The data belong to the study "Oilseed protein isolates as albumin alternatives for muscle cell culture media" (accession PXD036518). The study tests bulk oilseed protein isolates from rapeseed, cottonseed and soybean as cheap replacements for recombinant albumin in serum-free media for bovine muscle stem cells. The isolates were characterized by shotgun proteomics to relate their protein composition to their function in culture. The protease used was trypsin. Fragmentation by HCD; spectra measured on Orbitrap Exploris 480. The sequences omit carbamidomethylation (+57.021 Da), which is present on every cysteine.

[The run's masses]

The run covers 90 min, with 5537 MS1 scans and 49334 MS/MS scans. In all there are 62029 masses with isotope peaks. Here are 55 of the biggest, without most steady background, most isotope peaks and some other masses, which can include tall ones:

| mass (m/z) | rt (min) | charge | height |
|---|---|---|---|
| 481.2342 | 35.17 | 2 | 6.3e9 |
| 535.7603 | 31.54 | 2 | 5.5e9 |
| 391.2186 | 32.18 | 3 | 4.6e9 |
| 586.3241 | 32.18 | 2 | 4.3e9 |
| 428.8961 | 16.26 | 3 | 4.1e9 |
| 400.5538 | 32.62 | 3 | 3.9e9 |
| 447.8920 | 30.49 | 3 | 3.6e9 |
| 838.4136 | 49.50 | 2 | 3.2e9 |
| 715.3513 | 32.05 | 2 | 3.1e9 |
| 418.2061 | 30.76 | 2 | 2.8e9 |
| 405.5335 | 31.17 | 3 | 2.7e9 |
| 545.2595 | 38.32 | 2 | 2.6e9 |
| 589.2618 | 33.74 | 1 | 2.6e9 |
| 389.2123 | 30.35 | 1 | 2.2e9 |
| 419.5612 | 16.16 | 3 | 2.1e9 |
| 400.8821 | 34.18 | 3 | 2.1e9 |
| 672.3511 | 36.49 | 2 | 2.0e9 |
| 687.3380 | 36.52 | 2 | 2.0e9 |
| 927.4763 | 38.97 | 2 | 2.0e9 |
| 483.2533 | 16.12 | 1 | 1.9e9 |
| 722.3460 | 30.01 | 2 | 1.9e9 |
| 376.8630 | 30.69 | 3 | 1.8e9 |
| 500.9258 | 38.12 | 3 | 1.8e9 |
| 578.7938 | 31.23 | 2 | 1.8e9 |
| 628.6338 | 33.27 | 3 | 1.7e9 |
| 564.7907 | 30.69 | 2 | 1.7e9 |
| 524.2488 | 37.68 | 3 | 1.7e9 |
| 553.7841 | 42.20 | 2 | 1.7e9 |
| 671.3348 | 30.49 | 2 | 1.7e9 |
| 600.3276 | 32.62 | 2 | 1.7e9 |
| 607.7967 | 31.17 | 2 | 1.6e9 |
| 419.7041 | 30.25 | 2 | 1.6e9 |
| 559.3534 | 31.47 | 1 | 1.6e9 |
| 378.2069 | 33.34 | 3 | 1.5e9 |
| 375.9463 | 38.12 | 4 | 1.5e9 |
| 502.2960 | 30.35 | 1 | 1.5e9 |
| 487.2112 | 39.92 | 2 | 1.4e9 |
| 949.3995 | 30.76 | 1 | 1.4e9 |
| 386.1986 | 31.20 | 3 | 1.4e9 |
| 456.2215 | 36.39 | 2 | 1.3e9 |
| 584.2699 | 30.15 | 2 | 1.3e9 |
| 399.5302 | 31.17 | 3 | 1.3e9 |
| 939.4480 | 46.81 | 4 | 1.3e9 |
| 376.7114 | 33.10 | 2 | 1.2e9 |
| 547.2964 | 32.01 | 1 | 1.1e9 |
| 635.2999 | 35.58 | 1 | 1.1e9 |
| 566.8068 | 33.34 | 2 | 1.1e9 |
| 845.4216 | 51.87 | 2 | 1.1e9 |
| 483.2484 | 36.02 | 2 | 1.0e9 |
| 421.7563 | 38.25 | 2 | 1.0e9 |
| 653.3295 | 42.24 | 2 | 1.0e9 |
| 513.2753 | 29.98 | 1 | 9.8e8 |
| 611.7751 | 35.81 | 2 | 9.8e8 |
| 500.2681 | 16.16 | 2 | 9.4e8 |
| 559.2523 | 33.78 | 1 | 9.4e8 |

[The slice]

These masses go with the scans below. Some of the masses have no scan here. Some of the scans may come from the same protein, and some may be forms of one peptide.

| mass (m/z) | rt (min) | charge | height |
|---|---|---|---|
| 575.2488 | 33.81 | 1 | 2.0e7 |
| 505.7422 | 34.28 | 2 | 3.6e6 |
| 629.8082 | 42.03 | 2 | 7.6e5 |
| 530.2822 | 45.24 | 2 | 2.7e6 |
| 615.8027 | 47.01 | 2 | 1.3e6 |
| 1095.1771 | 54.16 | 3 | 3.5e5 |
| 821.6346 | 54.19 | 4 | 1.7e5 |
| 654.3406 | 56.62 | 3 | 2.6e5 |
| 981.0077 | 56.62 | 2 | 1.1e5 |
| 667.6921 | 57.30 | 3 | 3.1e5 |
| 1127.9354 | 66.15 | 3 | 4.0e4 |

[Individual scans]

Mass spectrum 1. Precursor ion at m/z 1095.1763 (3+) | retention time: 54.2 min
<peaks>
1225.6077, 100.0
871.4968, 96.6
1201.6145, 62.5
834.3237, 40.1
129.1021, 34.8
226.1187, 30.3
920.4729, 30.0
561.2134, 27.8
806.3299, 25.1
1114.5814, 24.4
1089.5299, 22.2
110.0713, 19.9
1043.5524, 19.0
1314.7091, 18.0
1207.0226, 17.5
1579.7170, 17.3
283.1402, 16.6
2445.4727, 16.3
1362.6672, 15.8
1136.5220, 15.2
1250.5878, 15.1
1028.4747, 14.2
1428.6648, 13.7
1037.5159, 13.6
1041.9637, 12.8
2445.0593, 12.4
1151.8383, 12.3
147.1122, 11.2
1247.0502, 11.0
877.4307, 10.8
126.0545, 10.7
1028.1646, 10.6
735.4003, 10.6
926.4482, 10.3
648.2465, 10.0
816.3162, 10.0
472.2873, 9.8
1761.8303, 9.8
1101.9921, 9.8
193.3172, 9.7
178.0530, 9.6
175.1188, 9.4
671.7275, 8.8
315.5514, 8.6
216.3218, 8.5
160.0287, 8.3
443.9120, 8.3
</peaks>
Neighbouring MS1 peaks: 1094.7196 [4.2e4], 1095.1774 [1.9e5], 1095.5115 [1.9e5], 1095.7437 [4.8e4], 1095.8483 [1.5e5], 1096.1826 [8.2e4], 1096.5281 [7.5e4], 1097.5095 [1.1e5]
Peaks accounted for: y_1 at 175.1188, y_8 at 871.4968, y_10 at 1043.5524, y_11 at 1114.5814, y_12 at 1201.6145, y_13 at 1314.7091, y_18^2 at 877.4307, y_24^2 at 1225.6077, b_5 at 561.2134, b_6 at 648.2465, b_7 at 834.3237, b_19^2 at 1041.9637, b_23^2 at 1207.0226, b_7-18 at 816.3162, b_24-17^2 at 1247.0502, a_7 at 806.3299, internal-PGQ at 283.1402, imm. H at 110.0713
First choice: SDDKDSWPGQWDISSAGHISAGDPSLLSAQR
Match confidence: possible
Other possibilities: SDDKDSWPGQWDISSAGHISAGDPSLISAQR (possible)

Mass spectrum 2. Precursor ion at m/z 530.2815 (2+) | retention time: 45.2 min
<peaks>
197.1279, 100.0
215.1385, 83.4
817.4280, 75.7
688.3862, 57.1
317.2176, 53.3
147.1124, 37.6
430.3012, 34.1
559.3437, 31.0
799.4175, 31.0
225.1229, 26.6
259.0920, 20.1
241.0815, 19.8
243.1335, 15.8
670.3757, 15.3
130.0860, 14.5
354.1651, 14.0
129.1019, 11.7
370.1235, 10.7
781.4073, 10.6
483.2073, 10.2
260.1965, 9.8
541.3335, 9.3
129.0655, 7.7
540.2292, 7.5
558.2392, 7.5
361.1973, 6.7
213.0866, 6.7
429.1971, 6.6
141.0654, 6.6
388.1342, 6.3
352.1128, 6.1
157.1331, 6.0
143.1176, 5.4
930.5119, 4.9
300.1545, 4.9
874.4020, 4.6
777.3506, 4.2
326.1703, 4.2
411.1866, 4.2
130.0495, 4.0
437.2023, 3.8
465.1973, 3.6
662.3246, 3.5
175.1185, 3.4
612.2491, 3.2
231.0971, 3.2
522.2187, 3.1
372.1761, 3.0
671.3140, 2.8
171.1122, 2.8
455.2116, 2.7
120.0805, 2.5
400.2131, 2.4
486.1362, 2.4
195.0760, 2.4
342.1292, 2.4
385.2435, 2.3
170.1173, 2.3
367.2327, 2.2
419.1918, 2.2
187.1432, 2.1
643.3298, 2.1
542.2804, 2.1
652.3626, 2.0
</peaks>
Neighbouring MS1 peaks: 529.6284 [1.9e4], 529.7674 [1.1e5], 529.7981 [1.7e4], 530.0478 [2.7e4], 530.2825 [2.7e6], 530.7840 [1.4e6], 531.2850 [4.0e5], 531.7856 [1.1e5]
Peaks accounted for: y_1 at 147.1124, y_2 at 260.1965, y_3 at 317.2176, y_4 at 430.3012, y_5 at 559.3437, y_6 at 688.3862, y_7 at 817.4280, y_8 at 930.5119, b_2 at 243.1335, b_3 at 372.1761, y_1-18 at 129.1019, y_1-17 at 130.0860, y_5-18 at 541.3335, y_6-18 at 670.3757, y_7-18 at 799.4175, y_7-18^2 at 400.2131, b_2-18 at 225.1229, b_3-18 at 354.1651, b_4-18 at 483.2073, b_5-18 at 612.2491, a_2 at 215.1385, internal-LG-28 at 143.1176, internal-LG at 171.1122, internal-EE-28 at 231.0971, internal-EE-18 at 241.0815, internal-EE at 259.0920, internal-ELG at 300.1545, internal-EEE-18 at 370.1235, internal-EEE at 388.1342, internal-EELG at 429.1971
First choice: ELEEELGIK
Match confidence: confident
Other possibilities: n/a

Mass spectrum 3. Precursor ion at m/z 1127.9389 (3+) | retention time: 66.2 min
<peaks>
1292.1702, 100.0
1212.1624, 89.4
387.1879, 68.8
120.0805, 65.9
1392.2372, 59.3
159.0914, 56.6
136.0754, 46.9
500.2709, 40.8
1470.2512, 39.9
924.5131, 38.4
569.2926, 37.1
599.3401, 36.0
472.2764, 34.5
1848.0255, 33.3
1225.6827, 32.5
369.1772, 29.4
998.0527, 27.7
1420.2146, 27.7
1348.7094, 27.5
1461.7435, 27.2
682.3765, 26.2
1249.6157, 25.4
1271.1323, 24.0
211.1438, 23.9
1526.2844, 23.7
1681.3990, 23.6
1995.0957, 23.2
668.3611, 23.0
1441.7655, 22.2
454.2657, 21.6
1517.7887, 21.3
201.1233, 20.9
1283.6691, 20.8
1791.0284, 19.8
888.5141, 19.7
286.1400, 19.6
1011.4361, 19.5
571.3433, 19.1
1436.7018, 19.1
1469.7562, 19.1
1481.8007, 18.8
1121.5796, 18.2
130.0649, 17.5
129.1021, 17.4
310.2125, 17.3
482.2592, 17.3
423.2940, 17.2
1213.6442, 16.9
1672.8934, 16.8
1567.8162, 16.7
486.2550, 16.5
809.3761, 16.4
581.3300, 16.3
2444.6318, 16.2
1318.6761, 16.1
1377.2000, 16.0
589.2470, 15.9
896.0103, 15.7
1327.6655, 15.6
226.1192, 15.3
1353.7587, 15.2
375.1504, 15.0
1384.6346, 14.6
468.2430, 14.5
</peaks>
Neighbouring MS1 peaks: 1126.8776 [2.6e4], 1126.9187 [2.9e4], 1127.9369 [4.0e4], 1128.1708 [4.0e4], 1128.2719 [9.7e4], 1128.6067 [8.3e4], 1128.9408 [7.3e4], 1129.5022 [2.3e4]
Peaks accounted for: y_9 at 888.5141, y_12 at 1225.6827, y_13 at 1353.7587, y_14 at 1481.8007, y_17 at 1791.0284, y_17^2 at 896.0103, y_18 at 1848.0255, y_18^2 at 924.5131, y_19 at 1995.0957, y_19^2 at 998.0527, y_23^2 at 1212.1624, y_24^2 at 1292.1702, y_25^2 at 1348.7094, y_26^2 at 1392.2372, y_27^2 at 1441.7655, b_4 at 387.1879, b_5 at 500.2709, b_6 at 599.3401, b_29^2 at 1526.2844, y_1-18 at 129.1021, y_2-17 at 201.1233, y_24-17^2 at 1283.6691, b_4-18 at 369.1772, b_5-18 at 482.2592, b_6-18 at 581.3300, b_7-18 at 668.3611, b_29-17^2 at 1517.7887, a_5 at 472.2764, a_6 at 571.3433, internal-GID at 286.1400, internal-PVL at 310.2125, imm. F at 120.0805
First choice: TGIDLVSICPTMVFGPVLQQHTVNASTLALAK
Match confidence: probable
Other possibilities: n/a

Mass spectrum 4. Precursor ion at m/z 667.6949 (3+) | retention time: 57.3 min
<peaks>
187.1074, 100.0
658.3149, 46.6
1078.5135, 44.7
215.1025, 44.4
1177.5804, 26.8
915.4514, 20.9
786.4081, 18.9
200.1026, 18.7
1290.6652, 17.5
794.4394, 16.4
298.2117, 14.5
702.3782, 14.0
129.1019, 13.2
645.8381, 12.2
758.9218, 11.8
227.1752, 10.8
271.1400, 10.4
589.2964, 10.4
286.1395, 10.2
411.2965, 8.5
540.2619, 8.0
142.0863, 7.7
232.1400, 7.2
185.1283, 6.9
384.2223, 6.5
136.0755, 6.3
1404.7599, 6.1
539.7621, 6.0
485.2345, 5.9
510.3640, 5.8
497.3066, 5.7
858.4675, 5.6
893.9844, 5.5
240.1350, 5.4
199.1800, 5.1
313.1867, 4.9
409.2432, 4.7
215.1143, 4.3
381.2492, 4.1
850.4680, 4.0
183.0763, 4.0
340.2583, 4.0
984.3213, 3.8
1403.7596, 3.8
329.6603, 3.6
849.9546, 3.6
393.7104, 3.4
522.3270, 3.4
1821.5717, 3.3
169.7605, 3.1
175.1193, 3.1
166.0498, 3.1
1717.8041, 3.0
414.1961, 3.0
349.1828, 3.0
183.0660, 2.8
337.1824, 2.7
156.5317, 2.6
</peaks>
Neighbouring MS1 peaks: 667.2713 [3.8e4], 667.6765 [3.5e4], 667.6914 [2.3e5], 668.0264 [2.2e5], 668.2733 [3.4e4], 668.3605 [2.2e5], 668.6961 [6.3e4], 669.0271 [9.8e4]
Peaks accounted for: y_1 at 175.1193, y_2 at 232.1400, y_6 at 658.3149, y_6^2 at 329.6603, y_7 at 786.4081, y_7^2 at 393.7104, y_8 at 915.4514, y_9 at 1078.5135, y_9^2 at 539.7621, y_10 at 1177.5804, y_10^2 at 589.2964, y_11 at 1290.6652, y_11^2 at 645.8381, y_12 at 1403.7596, y_12^2 at 702.3782, y_13^2 at 758.9218, y_14^2 at 794.4394, y_15^2 at 858.4675, y_16^2 at 893.9844, b_2 at 215.1025, b_3 at 286.1395, b_4 at 414.1961, b_5 at 485.2345, y_2-17 at 215.1143, y_15-17^2 at 849.9546, a_2 at 187.1074, internal-AL at 185.1283, internal-LL-28 at 199.1800, internal-AQ at 200.1026, internal-LL at 227.1752, internal-AQA at 271.1400, internal-ALL at 298.2117, internal-QAL at 313.1867, internal-LLL at 340.2583, internal-AQAL at 384.2223, internal-ALLL at 411.2965, imm. Y at 136.0755, y_9^2 13C at 540.2619, y_12 13C at 1404.7599
First choice: DVAQALLLVYEKPEAEGR
Match confidence: confident
Other possibilities: n/a

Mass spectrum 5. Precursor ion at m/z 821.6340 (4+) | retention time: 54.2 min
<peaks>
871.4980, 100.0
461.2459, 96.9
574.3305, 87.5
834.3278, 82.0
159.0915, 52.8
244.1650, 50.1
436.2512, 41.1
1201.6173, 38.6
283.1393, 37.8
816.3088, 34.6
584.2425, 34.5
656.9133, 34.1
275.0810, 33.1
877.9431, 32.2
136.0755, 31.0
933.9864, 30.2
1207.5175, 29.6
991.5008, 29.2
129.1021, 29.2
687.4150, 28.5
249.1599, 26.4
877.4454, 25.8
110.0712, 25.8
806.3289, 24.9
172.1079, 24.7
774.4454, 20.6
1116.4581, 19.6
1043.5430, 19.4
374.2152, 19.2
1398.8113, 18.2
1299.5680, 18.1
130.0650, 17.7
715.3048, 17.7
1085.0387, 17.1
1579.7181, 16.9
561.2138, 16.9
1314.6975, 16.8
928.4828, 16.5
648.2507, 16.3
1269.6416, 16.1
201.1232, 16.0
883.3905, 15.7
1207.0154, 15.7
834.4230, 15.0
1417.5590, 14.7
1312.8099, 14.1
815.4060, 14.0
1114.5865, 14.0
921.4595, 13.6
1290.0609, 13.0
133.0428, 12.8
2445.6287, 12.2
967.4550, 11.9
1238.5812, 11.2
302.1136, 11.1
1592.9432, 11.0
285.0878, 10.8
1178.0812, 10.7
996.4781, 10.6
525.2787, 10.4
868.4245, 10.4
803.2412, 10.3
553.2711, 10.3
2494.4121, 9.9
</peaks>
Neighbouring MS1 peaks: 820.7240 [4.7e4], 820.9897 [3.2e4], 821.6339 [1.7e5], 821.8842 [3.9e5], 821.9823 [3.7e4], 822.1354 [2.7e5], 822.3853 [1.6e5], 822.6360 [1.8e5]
Peaks accounted for: y_3 at 374.2152, y_4 at 461.2459, y_5 at 574.3305, y_6 at 687.4150, y_7 at 774.4454, y_8 at 871.4980, y_8^2 at 436.2512, y_10 at 1043.5430, y_11 at 1114.5865, y_12 at 1201.6173, y_13 at 1314.6975, y_18^2 at 877.4454, y_19^2 at 933.9864, y_20^2 at 991.5008, b_5 at 561.2138, b_6 at 648.2507, b_7 at 834.3278, b_10 at 1116.4581, b_12 at 1417.5590, b_23^2 at 1207.0154, b_7-18 at 816.3088, b_25-18^2 at 1290.0609, a_7 at 806.3289, internal-IS at 201.1232, internal-PGQ at 283.1393, internal-WD at 302.1136, internal-PGQWD at 584.2425, imm. H at 110.0712, imm. W at 159.0915, y_18^2 13C at 877.9431, b_23^2 13C at 1207.5175
First choice: SDDKDSWPGQWDISSAGHISAGDPSLLSAQR
Match confidence: possible
Other possibilities: SDDKDSWPGQWDISSAGHISAGDPSLISAQR (possible)

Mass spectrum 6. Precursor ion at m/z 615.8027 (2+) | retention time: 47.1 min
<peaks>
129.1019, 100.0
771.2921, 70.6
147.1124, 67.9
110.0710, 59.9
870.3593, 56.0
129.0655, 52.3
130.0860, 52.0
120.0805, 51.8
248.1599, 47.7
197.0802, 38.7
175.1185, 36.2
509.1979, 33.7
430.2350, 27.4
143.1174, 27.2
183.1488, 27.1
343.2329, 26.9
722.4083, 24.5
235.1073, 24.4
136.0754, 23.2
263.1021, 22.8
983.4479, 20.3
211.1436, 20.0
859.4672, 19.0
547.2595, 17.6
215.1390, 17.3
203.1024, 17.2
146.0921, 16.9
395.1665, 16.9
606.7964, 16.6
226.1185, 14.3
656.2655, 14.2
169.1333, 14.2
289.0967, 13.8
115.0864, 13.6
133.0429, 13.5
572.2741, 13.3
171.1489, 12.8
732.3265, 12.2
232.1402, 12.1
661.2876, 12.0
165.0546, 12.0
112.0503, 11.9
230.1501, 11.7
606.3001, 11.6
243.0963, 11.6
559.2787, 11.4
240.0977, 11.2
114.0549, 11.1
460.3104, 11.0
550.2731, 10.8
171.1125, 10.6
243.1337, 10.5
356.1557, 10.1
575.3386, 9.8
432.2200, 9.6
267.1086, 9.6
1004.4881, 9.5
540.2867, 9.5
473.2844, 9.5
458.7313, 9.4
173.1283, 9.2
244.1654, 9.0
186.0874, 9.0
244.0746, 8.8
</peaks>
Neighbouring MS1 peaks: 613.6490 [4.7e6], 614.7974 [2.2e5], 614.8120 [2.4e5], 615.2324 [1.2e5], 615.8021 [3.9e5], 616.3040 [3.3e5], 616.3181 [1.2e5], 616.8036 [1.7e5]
Peaks accounted for: y_1 at 147.1124, y_2 at 248.1599, y_4 at 460.3104, y_5 at 575.3386, y_6 at 722.4083, y_7 at 859.4672, y_7^2 at 430.2350, y_9^2 at 559.2787, b_1 at 114.0549, b_2 at 243.0963, b_4 at 509.1979, b_5 at 656.2655, b_6 at 771.2921, b_7 at 870.3593, b_8 at 983.4479, y_1-18 at 129.1019, y_1-17 at 130.0860, y_2-18 at 230.1501, y_3-18 at 343.2329, y_9-18^2 at 550.2731, p-18^2 at 606.7964, internal-LT at 215.1390, internal-FD-28 at 235.1073, internal-FD at 263.1021, internal-EH at 267.1086, imm. H at 110.0710, imm. F at 120.0805
First choice: [Acetyl]-AEEHFDVLTK
Match confidence: confident
Other possibilities: n/a

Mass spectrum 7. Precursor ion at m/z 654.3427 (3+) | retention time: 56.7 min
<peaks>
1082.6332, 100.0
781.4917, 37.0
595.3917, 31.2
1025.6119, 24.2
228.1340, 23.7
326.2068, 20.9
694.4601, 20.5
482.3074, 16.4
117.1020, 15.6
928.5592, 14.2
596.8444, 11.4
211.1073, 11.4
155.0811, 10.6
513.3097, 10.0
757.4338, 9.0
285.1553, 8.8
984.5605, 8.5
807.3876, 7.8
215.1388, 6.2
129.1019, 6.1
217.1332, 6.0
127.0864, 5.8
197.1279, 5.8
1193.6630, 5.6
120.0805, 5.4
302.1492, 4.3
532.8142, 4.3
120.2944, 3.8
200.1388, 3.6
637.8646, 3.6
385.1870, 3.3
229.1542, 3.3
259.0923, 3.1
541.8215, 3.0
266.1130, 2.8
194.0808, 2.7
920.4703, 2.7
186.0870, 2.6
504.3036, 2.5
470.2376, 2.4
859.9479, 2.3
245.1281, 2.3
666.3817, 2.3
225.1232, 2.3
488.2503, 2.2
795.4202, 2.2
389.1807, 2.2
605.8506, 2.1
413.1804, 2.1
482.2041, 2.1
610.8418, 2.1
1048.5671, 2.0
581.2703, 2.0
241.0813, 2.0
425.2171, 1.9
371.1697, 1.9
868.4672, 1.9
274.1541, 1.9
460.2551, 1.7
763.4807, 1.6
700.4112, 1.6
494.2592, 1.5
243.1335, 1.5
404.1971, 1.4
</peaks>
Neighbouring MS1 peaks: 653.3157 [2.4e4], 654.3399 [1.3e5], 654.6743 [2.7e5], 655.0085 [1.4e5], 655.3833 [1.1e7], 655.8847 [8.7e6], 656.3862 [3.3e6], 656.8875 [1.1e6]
Peaks accounted for: y_4 at 494.2592, y_7 at 807.3876, y_7^2 at 404.1971, y_8 at 920.4703, y_9 at 1048.5671, y_12^2 at 666.3817, y_14^2 at 795.4202, y_15^2 at 859.9479, b_2 at 243.1335, y_1-18 at 129.1019, b_2-18 at 225.1232, a_2 at 215.1388, imm. F at 120.0805
First choice: ELEEELGIKLPTDAFEK
Match confidence: probable
Other possibilities: n/a

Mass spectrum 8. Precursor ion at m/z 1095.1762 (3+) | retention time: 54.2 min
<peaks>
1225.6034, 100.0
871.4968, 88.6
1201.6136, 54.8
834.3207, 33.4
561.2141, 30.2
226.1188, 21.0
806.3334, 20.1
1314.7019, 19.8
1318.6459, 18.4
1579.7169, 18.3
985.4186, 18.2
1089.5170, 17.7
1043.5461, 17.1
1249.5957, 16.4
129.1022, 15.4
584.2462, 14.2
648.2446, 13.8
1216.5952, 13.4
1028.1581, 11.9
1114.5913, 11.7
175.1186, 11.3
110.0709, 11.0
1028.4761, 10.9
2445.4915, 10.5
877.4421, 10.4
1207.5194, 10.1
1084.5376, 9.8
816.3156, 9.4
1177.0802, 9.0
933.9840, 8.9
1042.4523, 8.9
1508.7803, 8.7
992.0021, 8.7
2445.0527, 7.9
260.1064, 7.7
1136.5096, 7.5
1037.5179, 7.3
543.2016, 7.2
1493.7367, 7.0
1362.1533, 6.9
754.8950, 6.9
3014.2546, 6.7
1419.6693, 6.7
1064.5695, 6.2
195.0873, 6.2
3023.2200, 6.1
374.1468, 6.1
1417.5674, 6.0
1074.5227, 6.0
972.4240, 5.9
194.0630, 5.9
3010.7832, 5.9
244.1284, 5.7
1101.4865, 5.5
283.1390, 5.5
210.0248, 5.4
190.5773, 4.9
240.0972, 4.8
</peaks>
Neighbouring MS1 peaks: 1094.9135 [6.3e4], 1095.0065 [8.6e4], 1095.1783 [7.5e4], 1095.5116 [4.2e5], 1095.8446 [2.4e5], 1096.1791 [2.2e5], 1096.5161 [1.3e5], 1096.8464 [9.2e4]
Peaks accounted for: y_1 at 175.1186, y_8 at 871.4968, y_10 at 1043.5461, y_11 at 1114.5913, y_12 at 1201.6136, y_13 at 1314.7019, y_15 at 1508.7803, y_15^2 at 754.8950, y_18^2 at 877.4421, y_19^2 at 933.9840, y_21^2 at 1084.5376, y_23^2 at 1177.0802, y_24^2 at 1225.6034, y_25^2 at 1318.6459, y_26^2 at 1362.1533, y_27^2 at 1419.6693, b_5 at 561.2141, b_6 at 648.2446, b_7 at 834.3207, b_12 at 1417.5674, b_18^2 at 985.4186, y_24-18^2 at 1216.5952, b_5-18 at 543.2016, b_7-18 at 816.3156, a_7 at 806.3334, internal-GH at 195.0873, internal-DK at 244.1284, internal-PGQ at 283.1390, internal-PGQWD at 584.2462, imm. H at 110.0709
First choice: SDDKDSWPGQWDISSAGHISAGDPSLLSAQR
Match confidence: possible
Other possibilities: SDDKDSWPGQWDISSAGHISAGDPSLISAQR (possible)

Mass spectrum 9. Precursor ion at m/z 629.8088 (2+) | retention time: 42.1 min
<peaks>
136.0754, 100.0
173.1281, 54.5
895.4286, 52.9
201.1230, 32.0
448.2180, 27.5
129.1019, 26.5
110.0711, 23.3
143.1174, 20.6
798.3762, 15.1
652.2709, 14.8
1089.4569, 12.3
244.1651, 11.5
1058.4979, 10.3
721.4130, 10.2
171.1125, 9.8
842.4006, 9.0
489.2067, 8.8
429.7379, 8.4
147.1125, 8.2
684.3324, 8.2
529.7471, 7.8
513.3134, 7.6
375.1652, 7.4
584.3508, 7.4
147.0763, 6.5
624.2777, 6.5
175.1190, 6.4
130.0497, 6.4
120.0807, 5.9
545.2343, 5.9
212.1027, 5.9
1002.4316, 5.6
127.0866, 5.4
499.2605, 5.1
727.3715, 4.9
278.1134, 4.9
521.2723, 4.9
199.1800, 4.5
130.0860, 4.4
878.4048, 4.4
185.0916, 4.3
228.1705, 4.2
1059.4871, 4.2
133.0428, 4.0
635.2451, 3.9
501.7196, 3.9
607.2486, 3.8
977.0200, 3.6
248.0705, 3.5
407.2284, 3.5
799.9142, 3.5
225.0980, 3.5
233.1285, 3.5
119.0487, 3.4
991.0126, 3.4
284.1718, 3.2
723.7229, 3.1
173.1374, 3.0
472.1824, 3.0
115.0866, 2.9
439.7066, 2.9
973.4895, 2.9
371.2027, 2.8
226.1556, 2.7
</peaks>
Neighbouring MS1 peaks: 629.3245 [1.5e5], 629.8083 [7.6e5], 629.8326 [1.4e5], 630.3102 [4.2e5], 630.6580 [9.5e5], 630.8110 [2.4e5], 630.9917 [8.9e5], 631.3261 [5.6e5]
Peaks accounted for: y_1 at 147.1125, y_2 at 244.1651, y_3 at 407.2284, y_4 at 521.2723, y_5 at 684.3324, y_6 at 798.3762, y_7 at 895.4286, y_7^2 at 448.2180, y_8 at 1058.4979, y_8^2 at 529.7471, b_2 at 201.1230, y_1-18 at 129.1019, y_1-17 at 130.0860, y_2-18 at 226.1556, y_7-17 at 878.4048, y_7-17^2 at 439.7066, a_2 at 173.1281, internal-PN at 212.1027, internal-NY at 278.1134, internal-YPN at 375.1652, internal-PNYN at 489.2067, internal-PNYNY at 652.2709, imm. Y at 136.0754
First choice: SLYPNYNYPK
Match confidence: confident
Other possibilities: n/a

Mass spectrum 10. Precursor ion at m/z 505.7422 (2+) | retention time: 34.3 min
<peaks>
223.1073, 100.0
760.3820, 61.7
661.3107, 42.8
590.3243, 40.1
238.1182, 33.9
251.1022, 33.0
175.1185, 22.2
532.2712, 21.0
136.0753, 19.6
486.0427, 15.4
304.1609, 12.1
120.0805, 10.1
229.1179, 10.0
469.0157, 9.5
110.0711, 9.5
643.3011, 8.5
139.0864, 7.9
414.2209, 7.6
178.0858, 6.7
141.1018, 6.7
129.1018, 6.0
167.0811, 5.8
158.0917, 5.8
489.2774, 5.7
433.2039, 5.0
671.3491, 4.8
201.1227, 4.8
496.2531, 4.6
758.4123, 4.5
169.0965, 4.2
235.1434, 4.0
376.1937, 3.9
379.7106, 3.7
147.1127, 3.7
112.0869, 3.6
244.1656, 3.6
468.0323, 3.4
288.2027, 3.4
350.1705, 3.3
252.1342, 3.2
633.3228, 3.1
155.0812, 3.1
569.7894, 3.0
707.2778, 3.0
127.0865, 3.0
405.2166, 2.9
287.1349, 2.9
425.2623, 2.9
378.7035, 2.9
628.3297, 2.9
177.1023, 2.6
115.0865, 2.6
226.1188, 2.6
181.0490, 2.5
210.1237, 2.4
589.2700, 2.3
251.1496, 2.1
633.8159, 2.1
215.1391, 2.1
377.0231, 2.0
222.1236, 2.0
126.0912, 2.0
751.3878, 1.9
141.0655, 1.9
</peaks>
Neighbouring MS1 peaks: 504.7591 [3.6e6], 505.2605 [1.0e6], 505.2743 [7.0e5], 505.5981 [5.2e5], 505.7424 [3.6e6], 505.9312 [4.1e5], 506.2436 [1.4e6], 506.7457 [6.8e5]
Peaks accounted for: y_1 at 175.1185, y_2 at 304.1609, y_3 at 433.2039, y_4 at 532.2712, y_5 at 661.3107, y_6 at 760.3820, b_2 at 251.1022, b_3 at 350.1705, y_1-17 at 158.0917, y_2-17 at 287.1349, y_5-18 at 643.3011, a_2 at 223.1073, internal-VE-28 at 201.1227, internal-VE at 229.1179, imm. R-17 at 112.0869, imm. Y at 136.0753
First choice: SYVEVEER
Match confidence: probable
Other possibilities: n/a

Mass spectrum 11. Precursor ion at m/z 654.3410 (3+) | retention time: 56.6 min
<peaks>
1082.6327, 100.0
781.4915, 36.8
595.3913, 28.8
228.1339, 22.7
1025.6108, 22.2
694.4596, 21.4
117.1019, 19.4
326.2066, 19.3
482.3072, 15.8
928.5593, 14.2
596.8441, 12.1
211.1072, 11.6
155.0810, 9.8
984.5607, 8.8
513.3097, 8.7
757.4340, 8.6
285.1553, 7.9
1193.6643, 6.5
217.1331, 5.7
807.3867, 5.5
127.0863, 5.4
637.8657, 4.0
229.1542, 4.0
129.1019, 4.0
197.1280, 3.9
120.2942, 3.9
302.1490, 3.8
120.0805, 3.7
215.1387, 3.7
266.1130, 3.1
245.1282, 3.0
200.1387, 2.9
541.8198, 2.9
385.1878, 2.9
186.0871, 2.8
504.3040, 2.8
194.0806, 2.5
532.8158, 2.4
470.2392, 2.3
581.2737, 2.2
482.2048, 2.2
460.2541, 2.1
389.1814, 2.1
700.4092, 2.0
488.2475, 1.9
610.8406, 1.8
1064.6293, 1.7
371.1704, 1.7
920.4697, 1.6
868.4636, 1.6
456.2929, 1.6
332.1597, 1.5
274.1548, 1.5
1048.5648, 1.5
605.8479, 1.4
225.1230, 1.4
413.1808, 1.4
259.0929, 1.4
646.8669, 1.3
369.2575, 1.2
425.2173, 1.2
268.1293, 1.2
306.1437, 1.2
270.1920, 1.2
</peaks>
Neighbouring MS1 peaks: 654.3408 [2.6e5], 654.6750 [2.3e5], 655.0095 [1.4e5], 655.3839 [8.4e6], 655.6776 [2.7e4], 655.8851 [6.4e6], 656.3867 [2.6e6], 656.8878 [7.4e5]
Same precursor as scan 7 and at about the same time. Recurring here: scan 7's y_7, y_8 and y_9.
Peaks accounted for: y_7 at 807.3867, y_8 at 920.4697, y_9 at 1048.5648, y_1-18 at 129.1019, b_2-18 at 225.1230, a_2 at 215.1387, imm. F at 120.0805
First choice: ELEEELGIKLPTDAFEK
Match confidence: possible
Other possibilities: n/a

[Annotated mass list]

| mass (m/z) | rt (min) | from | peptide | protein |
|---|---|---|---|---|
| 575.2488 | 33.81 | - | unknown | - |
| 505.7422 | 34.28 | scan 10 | SYVEVEER | hypothetical protein (A0A817B2D6) |
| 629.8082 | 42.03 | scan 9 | SLYPNYNYPK | hypothetical protein (A0A817B2D6) |
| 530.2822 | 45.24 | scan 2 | ELEEELGIK | Nudix hydrolase domain-containing protein (A0ABQ7Z2T0) |
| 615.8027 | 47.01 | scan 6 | [Acetyl]-AEEHFDVLTK | Nudix hydrolase domain-containing protein (A0ABQ7Z2T0) |
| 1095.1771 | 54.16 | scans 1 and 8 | SDDKDSWPGQWDISSAGHISAGDPSLLSAQR (I or L uncertain) | Nudix hydrolase domain-containing protein (A0ABQ7Z2T0) |
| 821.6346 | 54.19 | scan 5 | SDDKDSWPGQWDISSAGHISAGDPSLLSAQR (I or L uncertain) | Nudix hydrolase domain-containing protein (A0ABQ7Z2T0) |
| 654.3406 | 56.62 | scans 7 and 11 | ELEEELGIKLPTDAFEK | Nudix hydrolase domain-containing protein (A0ABQ7Z2T0) |
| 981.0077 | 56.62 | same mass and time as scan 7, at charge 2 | ELEEELGIKLPTDAFEK | Nudix hydrolase domain-containing protein (A0ABQ7Z2T0) |
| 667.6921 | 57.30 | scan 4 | DVAQALLLVYEKPEAEGR | hypothetical protein (A0A817B2D6) |
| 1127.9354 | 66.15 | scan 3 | TGIDLVSICPTMVFGPVLQQHTVNASTLALAK | hypothetical protein (A0A817B2D6) |

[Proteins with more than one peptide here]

- Scans 1, 2, 5, 6, 7 and 8: 4 peptides of Nudix hydrolase domain-containing protein (HID58_071796, A0ABQ7Z2T0). These scans cover residues 2-11 and 55-102 of its 776 residues. Scan 11 may belong here too.
- Scans 3, 4, 9 and 10: 4 peptides of hypothetical protein (DARMORV10_A04P25860.1, A0A817B2D6). These scans cover residues 181-212, 233-250 and 269-286 of its 322 residues.